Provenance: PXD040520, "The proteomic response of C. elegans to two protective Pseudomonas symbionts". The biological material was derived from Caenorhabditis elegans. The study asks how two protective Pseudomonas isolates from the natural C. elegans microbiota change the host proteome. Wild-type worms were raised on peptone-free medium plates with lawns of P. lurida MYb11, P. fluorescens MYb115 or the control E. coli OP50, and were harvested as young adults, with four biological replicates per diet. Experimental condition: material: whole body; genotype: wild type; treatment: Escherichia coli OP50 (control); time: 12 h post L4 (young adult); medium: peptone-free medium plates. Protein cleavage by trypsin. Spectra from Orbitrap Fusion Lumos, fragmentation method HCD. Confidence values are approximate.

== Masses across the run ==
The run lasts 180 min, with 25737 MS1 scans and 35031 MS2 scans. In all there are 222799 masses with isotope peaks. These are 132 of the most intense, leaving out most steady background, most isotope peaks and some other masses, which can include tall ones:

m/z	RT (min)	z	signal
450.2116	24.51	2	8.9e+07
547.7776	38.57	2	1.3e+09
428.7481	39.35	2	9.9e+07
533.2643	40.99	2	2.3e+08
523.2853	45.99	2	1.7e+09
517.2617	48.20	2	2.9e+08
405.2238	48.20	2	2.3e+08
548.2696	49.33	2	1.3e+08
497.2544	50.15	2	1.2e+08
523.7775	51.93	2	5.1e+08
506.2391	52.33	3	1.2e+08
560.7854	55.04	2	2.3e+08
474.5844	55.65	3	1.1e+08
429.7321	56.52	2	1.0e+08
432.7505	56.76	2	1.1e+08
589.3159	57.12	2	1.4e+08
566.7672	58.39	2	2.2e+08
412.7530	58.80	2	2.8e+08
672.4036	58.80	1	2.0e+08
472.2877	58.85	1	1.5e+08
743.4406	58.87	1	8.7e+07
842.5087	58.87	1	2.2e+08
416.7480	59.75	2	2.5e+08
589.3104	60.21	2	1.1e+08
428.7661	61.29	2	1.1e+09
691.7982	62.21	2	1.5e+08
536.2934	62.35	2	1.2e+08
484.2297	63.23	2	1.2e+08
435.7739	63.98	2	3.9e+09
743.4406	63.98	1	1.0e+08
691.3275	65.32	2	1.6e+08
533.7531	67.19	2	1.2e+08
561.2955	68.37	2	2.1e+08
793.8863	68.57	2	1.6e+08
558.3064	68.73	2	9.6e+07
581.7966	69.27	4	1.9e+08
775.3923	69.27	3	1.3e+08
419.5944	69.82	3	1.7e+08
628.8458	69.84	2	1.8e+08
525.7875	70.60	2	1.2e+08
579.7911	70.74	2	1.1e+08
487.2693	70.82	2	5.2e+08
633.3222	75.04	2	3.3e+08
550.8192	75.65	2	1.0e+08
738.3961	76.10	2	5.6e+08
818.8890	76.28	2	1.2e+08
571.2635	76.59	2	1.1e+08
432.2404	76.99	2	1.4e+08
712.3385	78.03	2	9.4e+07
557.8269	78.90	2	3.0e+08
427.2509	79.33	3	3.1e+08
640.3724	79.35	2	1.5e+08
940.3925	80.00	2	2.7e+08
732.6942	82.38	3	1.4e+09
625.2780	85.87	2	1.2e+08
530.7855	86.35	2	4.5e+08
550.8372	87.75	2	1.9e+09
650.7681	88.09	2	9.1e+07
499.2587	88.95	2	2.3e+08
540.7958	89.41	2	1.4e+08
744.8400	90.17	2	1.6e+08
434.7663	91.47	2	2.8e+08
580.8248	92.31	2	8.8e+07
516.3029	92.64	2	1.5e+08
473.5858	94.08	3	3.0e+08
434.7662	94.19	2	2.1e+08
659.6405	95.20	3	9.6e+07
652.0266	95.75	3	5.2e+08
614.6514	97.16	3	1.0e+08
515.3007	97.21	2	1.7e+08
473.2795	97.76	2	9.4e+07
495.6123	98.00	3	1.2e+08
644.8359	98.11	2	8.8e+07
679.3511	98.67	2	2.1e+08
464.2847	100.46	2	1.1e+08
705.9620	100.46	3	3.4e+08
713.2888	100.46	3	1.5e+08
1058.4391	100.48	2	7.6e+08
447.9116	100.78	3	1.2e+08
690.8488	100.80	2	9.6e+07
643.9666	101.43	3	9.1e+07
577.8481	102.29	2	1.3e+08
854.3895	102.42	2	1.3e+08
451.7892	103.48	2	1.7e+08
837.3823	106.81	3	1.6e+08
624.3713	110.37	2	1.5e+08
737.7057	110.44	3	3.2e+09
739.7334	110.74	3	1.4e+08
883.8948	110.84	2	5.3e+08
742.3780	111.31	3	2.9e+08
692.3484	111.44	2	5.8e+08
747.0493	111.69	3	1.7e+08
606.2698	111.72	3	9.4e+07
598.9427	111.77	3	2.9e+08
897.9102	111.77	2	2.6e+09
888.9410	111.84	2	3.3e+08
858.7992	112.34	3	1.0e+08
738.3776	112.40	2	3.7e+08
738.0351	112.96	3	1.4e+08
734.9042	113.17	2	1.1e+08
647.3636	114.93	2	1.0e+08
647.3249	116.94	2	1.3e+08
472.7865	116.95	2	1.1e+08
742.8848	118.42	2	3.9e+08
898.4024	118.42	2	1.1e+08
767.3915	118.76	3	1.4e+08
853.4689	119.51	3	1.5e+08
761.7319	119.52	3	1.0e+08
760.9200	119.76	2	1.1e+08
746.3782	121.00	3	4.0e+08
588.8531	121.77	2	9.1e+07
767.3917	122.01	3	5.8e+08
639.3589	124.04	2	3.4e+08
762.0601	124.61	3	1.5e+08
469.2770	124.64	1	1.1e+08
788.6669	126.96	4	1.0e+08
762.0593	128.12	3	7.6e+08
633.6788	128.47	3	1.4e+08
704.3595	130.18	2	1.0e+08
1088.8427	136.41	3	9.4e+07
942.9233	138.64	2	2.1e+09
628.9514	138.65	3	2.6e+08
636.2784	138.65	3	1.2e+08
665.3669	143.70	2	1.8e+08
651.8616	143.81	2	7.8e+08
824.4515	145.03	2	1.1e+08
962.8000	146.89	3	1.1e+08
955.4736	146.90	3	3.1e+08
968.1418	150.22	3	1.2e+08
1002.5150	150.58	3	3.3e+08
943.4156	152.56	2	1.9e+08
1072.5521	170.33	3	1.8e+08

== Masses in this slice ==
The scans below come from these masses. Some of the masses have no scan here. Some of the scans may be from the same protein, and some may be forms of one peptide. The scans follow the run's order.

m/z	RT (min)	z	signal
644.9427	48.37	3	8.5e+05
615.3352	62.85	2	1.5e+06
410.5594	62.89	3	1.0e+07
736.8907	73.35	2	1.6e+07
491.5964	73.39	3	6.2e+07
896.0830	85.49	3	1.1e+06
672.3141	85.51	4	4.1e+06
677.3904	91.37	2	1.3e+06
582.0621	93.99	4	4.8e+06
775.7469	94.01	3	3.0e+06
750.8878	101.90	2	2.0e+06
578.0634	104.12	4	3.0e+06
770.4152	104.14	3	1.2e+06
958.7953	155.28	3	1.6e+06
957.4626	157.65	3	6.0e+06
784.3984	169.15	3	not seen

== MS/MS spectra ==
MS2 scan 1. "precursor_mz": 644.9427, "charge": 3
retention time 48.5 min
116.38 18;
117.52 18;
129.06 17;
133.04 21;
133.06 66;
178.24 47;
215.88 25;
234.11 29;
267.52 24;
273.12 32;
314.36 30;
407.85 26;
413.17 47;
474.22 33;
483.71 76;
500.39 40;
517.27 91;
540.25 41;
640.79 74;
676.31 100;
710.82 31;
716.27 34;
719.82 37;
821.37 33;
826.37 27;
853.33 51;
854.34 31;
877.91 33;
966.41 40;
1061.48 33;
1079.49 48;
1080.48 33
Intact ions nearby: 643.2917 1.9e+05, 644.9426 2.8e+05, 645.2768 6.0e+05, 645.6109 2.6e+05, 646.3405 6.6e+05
Peak assignments: y1 +N 133.06, y2 +T 234.11, y8 854.34, b6 716.27, b7 +H 853.33, b8 +I 966.41, b8++ 483.71, b9 +I 1079.49, b9++ 540.25, b11++ +SN 640.79, b12++ +A 676.31, b13++ +S 719.82, b9-H2O 1061.48, b13-H2O++ 710.82, int(SNA) 273.12, C(cam) immonium 133.04
Possible identities: {"YDHANDHIISNASC(cam)TTN": 0.99}
From: Glyceraldehyde-3-phosphate dehydrogenase 2 (gpd-2, P17329) (or a close relative)

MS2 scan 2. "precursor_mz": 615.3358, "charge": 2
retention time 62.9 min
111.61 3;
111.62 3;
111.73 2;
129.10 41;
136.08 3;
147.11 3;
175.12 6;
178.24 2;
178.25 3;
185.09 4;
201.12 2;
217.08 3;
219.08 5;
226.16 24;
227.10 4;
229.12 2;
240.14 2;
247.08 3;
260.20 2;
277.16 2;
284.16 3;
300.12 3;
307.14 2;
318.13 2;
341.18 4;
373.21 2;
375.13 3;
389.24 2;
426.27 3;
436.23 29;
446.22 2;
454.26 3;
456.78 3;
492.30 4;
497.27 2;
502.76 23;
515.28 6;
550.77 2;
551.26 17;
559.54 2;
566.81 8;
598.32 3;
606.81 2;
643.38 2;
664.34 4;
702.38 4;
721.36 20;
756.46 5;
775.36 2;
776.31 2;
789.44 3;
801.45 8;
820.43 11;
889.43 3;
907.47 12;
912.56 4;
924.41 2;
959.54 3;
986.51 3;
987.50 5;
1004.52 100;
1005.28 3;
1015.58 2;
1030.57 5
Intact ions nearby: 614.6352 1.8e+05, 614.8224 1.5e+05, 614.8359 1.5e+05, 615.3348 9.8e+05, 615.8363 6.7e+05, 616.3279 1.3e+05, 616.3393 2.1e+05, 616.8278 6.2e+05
Peak assignments: y1 +R 175.12, y4 +GFG 436.23, y5 +N(deam) 551.26, y6 +I 664.34, y7 +G 721.36, y8 +V 820.43, y9 +S 907.47, y10 +P 1004.52, y10++ 502.76, y11++ +K 566.81, b2 +PK 226.16, y10-H2O 986.51, y10-NH3 987.50, int(PS) 185.09, int(IN(deam)-CO) 201.12, int(IN(deam)) 229.12, int(PSV) 284.16, int(PSVG) 341.18, int(PSVGI) 454.26
Possible identities: {"PKPSVGIN(deam)GFGR": 0.99}
From: Glyceraldehyde-3-phosphate dehydrogenase 2 (gpd-2, P17329)

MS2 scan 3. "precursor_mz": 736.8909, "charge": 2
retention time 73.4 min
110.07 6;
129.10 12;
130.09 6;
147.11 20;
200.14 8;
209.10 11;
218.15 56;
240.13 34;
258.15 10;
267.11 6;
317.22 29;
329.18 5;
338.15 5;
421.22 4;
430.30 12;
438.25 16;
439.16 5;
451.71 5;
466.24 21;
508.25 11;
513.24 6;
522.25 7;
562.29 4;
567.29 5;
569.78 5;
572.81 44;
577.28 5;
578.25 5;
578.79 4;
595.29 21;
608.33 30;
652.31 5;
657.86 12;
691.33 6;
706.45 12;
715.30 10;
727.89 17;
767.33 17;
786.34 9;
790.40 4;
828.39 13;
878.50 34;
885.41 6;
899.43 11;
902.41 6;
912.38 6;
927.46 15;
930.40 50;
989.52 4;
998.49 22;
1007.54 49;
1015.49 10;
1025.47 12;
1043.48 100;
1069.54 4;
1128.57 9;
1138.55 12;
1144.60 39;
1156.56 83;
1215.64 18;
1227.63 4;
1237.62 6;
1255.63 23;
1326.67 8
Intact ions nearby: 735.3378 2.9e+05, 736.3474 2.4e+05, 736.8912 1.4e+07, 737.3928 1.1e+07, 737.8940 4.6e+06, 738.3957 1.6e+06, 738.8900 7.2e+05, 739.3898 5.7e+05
Peak assignments: y1 +K 147.11, y2 +A 218.15, y3 +V 317.22, y4 +L 430.30, y6 +YL 706.45, y8 +GD 878.50, y9 +E 1007.54, y10 +H 1144.60, y10++ 572.81, y11 +A 1215.64, y11++ 608.33, y12++ +V 657.86, b3 +GTV 258.15, b4 +A 329.18, b5 +H 466.24, b6 +E 595.29, b7 +G 652.31, b8 +D 767.33, b9 +Y 930.40, b10 +L 1043.48, b10++ 522.25, b11 +L 1156.56, b11++ 578.79, b12 +V 1255.63, b13 +A 1326.67, y1-H2O 129.10, y1-NH3 130.09, y2-H2O 200.14, b3-H2O 240.13, b6-H2O 577.28, b9-H2O 912.38, b10-H2O 1025.47, b10-H2O++ 513.24, b11-H2O 1138.55, b11-H2O++ 569.78, b12-H2O 1237.62, a5 438.25, a6 567.29, a9 902.41, a10 1015.49, a11 1128.57, parent-H2O++ 727.89, int(AH) 209.10, int(HE) 267.11, int(AHE) 338.15, int(HEGD) 439.16, H immonium 110.07
Possible identities: {"GTVAHEGDYLLVAK": 0.99}
From: Glyceraldehyde-3-phosphate dehydrogenase 2 (gpd-2, P17329) (or a close relative)

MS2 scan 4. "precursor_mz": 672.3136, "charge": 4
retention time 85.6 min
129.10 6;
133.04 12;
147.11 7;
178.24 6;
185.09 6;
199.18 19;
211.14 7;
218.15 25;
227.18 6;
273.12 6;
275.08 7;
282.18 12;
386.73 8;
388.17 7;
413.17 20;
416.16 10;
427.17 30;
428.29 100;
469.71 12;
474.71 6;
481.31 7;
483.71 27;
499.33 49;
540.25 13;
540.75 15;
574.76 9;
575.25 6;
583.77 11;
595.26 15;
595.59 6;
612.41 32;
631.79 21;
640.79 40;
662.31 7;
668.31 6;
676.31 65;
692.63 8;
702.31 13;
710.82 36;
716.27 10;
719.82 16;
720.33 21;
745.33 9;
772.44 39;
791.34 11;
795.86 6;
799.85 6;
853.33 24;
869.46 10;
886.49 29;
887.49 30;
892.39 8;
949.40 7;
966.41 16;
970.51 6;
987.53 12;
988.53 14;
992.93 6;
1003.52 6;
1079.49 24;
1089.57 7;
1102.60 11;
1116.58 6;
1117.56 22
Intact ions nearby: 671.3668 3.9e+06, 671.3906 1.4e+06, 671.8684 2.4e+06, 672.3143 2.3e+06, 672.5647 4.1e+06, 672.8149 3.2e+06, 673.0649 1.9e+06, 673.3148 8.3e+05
Compared with scan 1, the neutral mass is about 753.42 Da heavier. The peaks in common include that scan's b7, b8, b8++, b9, b9++, b11++, b12++ and b13++. Shifted by that mass: that scan's y1 to 886.49 (y8 here), y2 to 987.53 (y9 here).
Peak assignments: y1 +K 147.11, y2 +A 218.15, y4 +PL 428.29, y5 +A 499.33, y6 +L 612.41, y7 +C(cam) 772.44, y7++ 386.73, y8 +N 886.49, y9 +T 987.53, b3 +YDH 416.16, b6 +AND 716.27, b7 +H 853.33, b7++ 427.17, b8 +I 966.41, b8++ 483.71, b9 +I 1079.49, b9++ 540.25, b10++ +S 583.77, b11++ +N 640.79, b12++ +A 676.31, b13++ +S 719.82, b14++ +C(cam) 799.85, y1-H2O 129.10, y8-NH3 869.46, y9-NH3 970.51, y15-NH3++ 795.86, b8-NH3 949.40, b8-H2O++ 474.71, b10-H2O++ 574.76, b10-NH3++ 575.25, b11-H2O++ 631.79, b13-H2O++ 710.82, a3 388.17, int(II-CO) 199.18, int(PL) 211.14, int(II) 227.18, int(SNA) 273.12, int(NC(cam)) 275.08, int(LAP) 282.18, C(cam) immonium 133.04, b9++ 13C 540.75, b13++ 13C 720.33, y8 13C 887.49, y9 13C 988.53
Possible identities: {"YDHANDHIISNASC(cam)TTNC(cam)LAPLAK": 0.99}
From: Glyceraldehyde-3-phosphate dehydrogenase 2 (gpd-2, P17329) (or a close relative)

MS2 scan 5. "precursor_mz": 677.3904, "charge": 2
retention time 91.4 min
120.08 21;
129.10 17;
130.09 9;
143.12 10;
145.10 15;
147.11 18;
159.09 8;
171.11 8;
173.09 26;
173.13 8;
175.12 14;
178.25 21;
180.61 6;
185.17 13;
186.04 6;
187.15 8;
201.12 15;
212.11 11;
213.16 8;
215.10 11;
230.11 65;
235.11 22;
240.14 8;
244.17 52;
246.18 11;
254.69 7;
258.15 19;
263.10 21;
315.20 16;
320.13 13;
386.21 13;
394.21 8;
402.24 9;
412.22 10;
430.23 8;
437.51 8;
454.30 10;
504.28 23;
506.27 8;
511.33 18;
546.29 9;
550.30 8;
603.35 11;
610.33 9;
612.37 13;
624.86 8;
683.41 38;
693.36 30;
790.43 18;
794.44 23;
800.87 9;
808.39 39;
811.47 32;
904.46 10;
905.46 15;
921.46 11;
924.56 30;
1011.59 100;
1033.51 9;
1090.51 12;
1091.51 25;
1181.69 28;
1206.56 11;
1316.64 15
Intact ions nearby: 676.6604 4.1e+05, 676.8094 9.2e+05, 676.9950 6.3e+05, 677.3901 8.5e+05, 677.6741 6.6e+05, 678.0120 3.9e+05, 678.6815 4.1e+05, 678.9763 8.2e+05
Peak assignments: y1 +K 147.11, y2 +P 244.17, y4 +PI 454.30, y5 +G 511.33, y6 +T 612.37, y7 +A 683.41, y8 +Q 811.47, y9 +L 924.56, y10 +S 1011.59, y12 +GL 1181.69, b2 +TA 173.09, b3 +G 230.11, b5 +LS 430.23, y1-H2O 129.10, y1-NH3 130.09, y8-NH3 794.44, b3-H2O 212.11, b5-H2O 412.22, a2 145.10, int(GL-CO) 143.12, int(GL) 171.11, int(LS-CO) 173.13, int(LS) 201.12, int(GLS-H2O) 240.14, int(GLS) 258.15
Possible identities: {"TAGLSLQATGPIPK": 0.99}
From: protein-histidine N-methyltransferase (set-27, Q9BL48)

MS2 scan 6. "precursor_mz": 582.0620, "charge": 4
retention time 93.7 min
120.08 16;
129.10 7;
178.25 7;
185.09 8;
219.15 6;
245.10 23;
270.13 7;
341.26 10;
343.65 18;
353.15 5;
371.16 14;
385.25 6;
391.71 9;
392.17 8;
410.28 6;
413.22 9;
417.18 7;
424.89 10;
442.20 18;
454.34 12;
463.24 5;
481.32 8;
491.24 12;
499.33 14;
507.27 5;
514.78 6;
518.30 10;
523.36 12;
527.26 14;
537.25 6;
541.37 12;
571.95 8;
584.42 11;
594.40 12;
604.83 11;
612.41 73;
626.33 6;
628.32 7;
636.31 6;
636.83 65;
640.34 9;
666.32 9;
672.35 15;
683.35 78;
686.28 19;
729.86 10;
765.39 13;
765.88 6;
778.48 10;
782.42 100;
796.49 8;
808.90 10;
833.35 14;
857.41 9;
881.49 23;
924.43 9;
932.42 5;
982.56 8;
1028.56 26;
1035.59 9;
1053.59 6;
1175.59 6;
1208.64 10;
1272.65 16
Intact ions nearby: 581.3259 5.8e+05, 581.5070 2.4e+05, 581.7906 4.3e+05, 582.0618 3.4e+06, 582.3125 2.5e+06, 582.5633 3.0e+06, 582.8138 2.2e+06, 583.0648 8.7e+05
Peak assignments: y3 +HEK 413.22, y4 +N 527.26, y5 +V 626.33, y6 +G 683.35, y7 +V 782.42, y7++ 391.71, y8 +V 881.49, y9 +F 1028.56, y9++ 514.78, y10 +M(ox) 1175.59, y11 +P 1272.65, y11++ 636.83, y11+++ 424.89, y12++ +A 672.35, y13++ +D 729.86, y15++ +SA 808.90, y16++ +P 857.41, y16+++ 571.95, b3 +KVI 341.26, b4 +I 454.34, b5 +S 541.37, b6 +A 612.41, b8 +PS 796.49, b10 +AD 982.56, b11 +A 1053.59, y1-H2O 129.10, y6-NH3 666.32, y11-CH4SO 1208.64, y11-CH4SO++ 604.83, y11-NH3++ 628.32, b5-H2O 523.36, b6-H2O 594.40, b8-H2O 778.48, b11-H2O 1035.59, b11-H2O++ 518.30, b13-H2O++ 640.34, a6 584.42, int(PS) 185.09, int(PM(ox)) 245.10, int(PSAD) 371.16, int(IISA) 385.25, int(PM(ox)F) 392.17, int(PSADA) 442.20, int(PM(ox)FV) 491.24, F immonium 120.08
Possible identities: {"KVIISAPSADAPM(ox)FVVGVNHEK": 0.95}
From: Glyceraldehyde-3-phosphate dehydrogenase 2 (gpd-2, P17329) (or a close relative)

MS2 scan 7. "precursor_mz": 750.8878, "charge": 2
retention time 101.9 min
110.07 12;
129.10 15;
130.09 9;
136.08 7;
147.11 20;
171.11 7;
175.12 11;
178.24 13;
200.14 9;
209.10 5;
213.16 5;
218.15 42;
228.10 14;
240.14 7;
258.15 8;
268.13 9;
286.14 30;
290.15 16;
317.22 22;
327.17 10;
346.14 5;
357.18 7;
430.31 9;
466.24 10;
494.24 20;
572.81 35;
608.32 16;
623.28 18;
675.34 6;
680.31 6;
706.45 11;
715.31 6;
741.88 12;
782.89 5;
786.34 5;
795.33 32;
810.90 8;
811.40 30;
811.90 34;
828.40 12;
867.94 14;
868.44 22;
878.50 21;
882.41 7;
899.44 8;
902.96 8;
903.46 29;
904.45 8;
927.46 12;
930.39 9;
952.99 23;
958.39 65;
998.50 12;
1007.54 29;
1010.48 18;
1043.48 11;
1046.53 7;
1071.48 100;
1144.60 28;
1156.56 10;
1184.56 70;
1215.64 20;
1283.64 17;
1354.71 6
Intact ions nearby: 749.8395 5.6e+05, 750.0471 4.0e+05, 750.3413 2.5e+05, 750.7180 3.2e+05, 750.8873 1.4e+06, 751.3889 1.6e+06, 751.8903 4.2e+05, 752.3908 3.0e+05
Compared with scan 3, the neutral mass is about 27.99 Da heavier. The peaks in common include scan 3's y4, y6, y8, y9, y10, y10++, y11 and y11++. Shifted by that mass: scan 3's b3 to 286.14, b4 to 357.18, b5 to 494.24, b6 to 623.28, b7 to 680.31.
Peak assignments: y1 +K 147.11, y2 +A 218.15, y3 +V 317.22, y4 +L 430.31, y6 +YL 706.45, y8 +GD 878.50, y9 +E 1007.54, y10 +H 1144.60, y10++ 572.81, y11 +A 1215.64, y11++ 608.32, b3 +(fo)-GTV 286.14, b4 +A 357.18, b5 +H 494.24, b6 +E 623.28, b7 +G 680.31, b8 +D 795.33, b9 +Y 958.39, b10 +L 1071.48, b11 +L 1184.56, b12 +V 1283.64, y1-H2O 129.10, y1-NH3 130.09, y2-H2O 200.14, b3-H2O 268.13, a3 258.15, a5 466.24, a9 930.39, a10 1043.48, a11 1156.56, parent-H2O++ 741.88, int(VA) 171.11, int(AH) 209.10, int(LV) 213.16, H immonium 110.07, Y immonium 136.08
Possible identities: {"(fo)-GTVAHEGDYLLVAK": 0.85}
From: Glyceraldehyde-3-phosphate dehydrogenase 2 (gpd-2, P17329) (or a close relative)

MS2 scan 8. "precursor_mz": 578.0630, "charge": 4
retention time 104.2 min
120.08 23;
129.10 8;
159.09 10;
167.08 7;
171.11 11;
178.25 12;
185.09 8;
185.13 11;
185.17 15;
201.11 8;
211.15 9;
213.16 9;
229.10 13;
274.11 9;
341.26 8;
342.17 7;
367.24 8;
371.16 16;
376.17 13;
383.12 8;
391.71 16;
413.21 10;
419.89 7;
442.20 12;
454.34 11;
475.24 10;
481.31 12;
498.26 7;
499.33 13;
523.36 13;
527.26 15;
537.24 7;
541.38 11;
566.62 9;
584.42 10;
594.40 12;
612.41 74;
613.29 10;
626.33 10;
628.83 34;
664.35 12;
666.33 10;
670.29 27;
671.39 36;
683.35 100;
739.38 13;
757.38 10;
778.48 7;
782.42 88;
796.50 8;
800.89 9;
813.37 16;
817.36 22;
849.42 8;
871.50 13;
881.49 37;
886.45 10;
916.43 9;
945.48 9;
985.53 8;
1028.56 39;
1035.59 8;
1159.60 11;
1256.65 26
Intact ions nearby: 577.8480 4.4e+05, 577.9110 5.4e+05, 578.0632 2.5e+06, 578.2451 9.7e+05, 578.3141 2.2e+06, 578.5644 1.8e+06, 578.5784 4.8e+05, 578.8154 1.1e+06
Against scan 6, the neutral mass is about 16.00 Da lighter. Shared peaks include scan 6's y3, y4, y5, y6, y7, y7++, y8 and y9. Moved by the same mass, divided by the ion's charge: scan 6's y10 to 1159.60, y11 to 1256.65, y11++ to 628.83, y12++ to 664.35, y15++ to 800.89.
Peak assignments: y3 +HEK 413.21, y4 +N 527.26, y5 +V 626.33, y6 +G 683.35, y6++ 342.17, y7 +V 782.42, y7++ 391.71, y8 +V 881.49, y9 +F 1028.56, y10 +M 1159.60, y11 +P 1256.65, y11++ 628.83, y12++ +A 664.35, y14++ +AD 757.38, y15++ +S 800.89, y16++ +P 849.42, y16+++ 566.62, b3 +KVI 341.26, b4 +I 454.34, b5 +S 541.38, b6 +A 612.41, b8 +PS 796.50, y1-H2O 129.10, b2-NH3 211.15, b5-H2O 523.36, b6-H2O 594.40, b8-H2O 778.48, b11-H2O 1035.59, a6 584.42, int(PS-H2O) 167.08, int(PS) 185.09, int(VI-CO) 185.17, int(PM-CO) 201.11, int(VI) 213.16, int(PM) 229.10, int(SAD) 274.11, int(PSAD) 371.16, int(PMF) 376.17, int(PSADA) 442.20, int(PMFV) 475.24, F immonium 120.08
Possible identities: {"KVIISAPSADAPMFVVGVNHEK": 0.99}
From: Glyceraldehyde-3-phosphate dehydrogenase 2 (gpd-2, P17329) (or a close relative)

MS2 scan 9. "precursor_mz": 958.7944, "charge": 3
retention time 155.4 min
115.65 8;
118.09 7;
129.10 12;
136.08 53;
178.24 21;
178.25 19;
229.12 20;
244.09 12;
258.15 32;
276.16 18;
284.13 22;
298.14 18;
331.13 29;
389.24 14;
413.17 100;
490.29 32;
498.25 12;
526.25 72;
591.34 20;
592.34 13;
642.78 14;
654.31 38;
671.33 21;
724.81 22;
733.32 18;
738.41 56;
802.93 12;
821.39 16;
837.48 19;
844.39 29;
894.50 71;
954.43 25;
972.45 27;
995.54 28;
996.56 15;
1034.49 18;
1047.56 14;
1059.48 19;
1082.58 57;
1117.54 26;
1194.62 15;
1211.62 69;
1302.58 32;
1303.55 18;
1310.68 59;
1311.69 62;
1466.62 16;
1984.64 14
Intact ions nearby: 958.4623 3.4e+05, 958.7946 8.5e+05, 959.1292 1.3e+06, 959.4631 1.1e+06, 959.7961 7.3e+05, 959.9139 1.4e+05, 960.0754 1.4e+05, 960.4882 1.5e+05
Peak assignments: y2 +EK 276.16, y3 +I 389.24, y4 +T 490.29, y5 +T 591.34, y6 +F 738.41, y7 +V 837.48, y8 +G 894.50, y9 +T 995.54, y10 +S 1082.58, y11 +E 1211.62, y12 +V 1310.68, b3 +DPA 284.13, b4 +E 413.17, b5 +I 526.25, b6 +Q 654.31, b7 +W(kyn) 844.39, b9 +GA 972.45, b10 +S 1059.48, b13 +GAD 1302.58, y1-H2O 129.10, y2-H2O 258.15, b9-H2O 954.43, int(VE) 229.12, int(GAD) 244.09, int(PAE) 298.14, int(SGAD) 331.13, Y immonium 136.08, y12 13C 1311.69
Possible identities: {"DPAEIQW(kyn)GASGADYVVESTGVFTTIEK": 0.90}
From: Glyceraldehyde-3-phosphate dehydrogenase 2 (gpd-2, P17329) (or a close relative)

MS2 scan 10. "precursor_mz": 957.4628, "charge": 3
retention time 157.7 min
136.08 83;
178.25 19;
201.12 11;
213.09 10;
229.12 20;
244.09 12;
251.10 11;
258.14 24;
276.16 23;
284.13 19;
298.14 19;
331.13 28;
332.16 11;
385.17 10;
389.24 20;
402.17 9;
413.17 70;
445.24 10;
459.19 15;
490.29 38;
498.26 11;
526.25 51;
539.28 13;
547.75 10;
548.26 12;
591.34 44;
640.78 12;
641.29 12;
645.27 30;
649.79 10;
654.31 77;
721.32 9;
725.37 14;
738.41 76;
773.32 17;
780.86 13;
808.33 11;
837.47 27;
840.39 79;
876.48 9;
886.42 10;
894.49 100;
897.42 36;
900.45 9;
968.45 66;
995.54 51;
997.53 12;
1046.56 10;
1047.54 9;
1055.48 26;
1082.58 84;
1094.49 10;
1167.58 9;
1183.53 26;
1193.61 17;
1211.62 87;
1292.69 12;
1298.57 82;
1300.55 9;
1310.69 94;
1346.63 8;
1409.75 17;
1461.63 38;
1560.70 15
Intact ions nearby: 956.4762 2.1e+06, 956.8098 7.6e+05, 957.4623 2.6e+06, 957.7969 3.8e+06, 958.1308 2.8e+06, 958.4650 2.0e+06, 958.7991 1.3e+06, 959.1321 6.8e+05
Relative to scan 9, this peptide measures about 3.99 Da lighter. Shared peaks include that scan's y5, y6, y7, y8, y9, y10, y11 and y12. Shifted by that mass: scan 9's b7 to 840.39, b9 to 968.45, b10 to 1055.48, b13 to 1298.57.
Peak assignments: y2 +EK 276.16, y3 +I 389.24, y4 +T 490.29, y5 +T 591.34, y6 +F 738.41, y7 +V 837.47, y8 +G 894.49, y9 +T 995.54, y10 +S 1082.58, y11 +E 1211.62, y12 +V 1310.69, y13 +V 1409.75, b2 +DP 213.09, b3 +A 284.13, b4 +E 413.17, b5 +I 526.25, b6 +Q 654.31, b7 +W 840.39, b8 +G 897.42, b9 +A 968.45, b10 +S 1055.48, b12 +GA 1183.53, b13 +D 1298.57, b14 +Y 1461.63, b15 +V 1560.70, y2-H2O 258.14, y8-H2O 876.48, y11-H2O 1193.61, y12-H2O 1292.69, b11-H2O 1094.49, a4 385.17, a5 498.26, int(VE-CO) 201.12, int(VE) 229.12, int(GAD) 244.09, int(PAE) 298.14, int(SGAD) 331.13, int(PAEIQ) 539.28, int(PAEIQW) 725.37, Y immonium 136.08
Possible identities: {"DPAEIQWGASGADYVVESTGVFTTIEK": 0.95, "PDAEIQWGASGADYVVESTGVFTTIEK": 0.05}
The order of two neighbouring residues is in doubt.
From: Glyceraldehyde-3-phosphate dehydrogenase 2 (gpd-2, P17329) (or a close relative)

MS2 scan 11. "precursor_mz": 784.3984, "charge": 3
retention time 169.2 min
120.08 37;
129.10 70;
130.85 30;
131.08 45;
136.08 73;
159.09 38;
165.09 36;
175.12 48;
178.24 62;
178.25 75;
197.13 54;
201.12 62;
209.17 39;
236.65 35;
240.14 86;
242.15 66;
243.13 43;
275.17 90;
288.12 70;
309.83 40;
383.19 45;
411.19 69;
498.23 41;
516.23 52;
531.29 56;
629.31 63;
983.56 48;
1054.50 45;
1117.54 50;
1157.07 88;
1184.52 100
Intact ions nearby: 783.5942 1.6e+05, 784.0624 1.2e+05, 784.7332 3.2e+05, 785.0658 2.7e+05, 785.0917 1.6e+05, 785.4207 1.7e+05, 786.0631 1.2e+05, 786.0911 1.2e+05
Peak assignments: y2 +KQ 275.17, y9 1184.52, b3 +SAE 288.12, b5 +LD 516.23, b6 +I 629.31, b9 +LQL 983.56, b4-H2O 383.19, b5-H2O 498.23, a2 131.08, Y immonium 136.08
Possible identities: {"SAELDILQLALNYC(cam)ETLEKQ": 0.85}
From: protein-histidine N-methyltransferase (set-27, Q9BL48)

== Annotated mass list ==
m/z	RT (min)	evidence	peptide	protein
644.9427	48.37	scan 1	YDHANDHIISNASC(cam)TTN	gpd-2 (or a close relative)
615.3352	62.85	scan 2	PKPSVGIN(deam)GFGR	gpd-2
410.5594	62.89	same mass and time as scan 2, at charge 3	PKPSVGIN(deam)GFGR	gpd-2
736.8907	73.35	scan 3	GTVAHEGDYLLVAK	gpd-2 (or a close relative)
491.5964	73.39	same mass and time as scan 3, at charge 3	GTVAHEGDYLLVAK	gpd-2 (or a close relative)
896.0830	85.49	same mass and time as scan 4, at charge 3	YDHANDHIISNASC(cam)TTNC(cam)LAPLAK	gpd-2 (or a close relative)
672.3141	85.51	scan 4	YDHANDHIISNASC(cam)TTNC(cam)LAPLAK	gpd-2 (or a close relative)
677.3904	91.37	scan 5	TAGLSLQATGPIPK	set-27
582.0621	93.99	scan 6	KVIISAPSADAPM(ox)FVVGVNHEK	gpd-2 (or a close relative)
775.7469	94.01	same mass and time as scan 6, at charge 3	KVIISAPSADAPM(ox)FVVGVNHEK	gpd-2 (or a close relative)
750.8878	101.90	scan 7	(fo)-GTVAHEGDYLLVAK	gpd-2 (or a close relative)
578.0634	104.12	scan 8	KVIISAPSADAPMFVVGVNHEK	gpd-2 (or a close relative)
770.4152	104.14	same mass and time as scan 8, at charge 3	KVIISAPSADAPMFVVGVNHEK	gpd-2 (or a close relative)
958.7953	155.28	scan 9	DPAEIQW(kyn)GASGADYVVESTGVFTTIEK	gpd-2 (or a close relative)
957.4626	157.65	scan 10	DPAEIQWGASGADYVVESTGVFTTIEK	gpd-2 (or a close relative)
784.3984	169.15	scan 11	SAELDILQLALNYC(cam)ETLEKQ	set-27

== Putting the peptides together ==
- Scans 1, 2, 3, 4, 6, 7, 8, 9 and 10: 6 peptides of Glyceraldehyde-3-phosphate dehydrogenase 2 (gpd-2, P17329). These scans cover residues 2-13, 58-71, 86-112 and 123-168 of its 341 residues. 5 of the peptides could also come from a close relative.
- Scans 5 and 11: 2 peptides of protein-histidine N-methyltransferase (set-27, Q9BL48). These scans cover residues 98-111 and 483-502 of its 502 residues.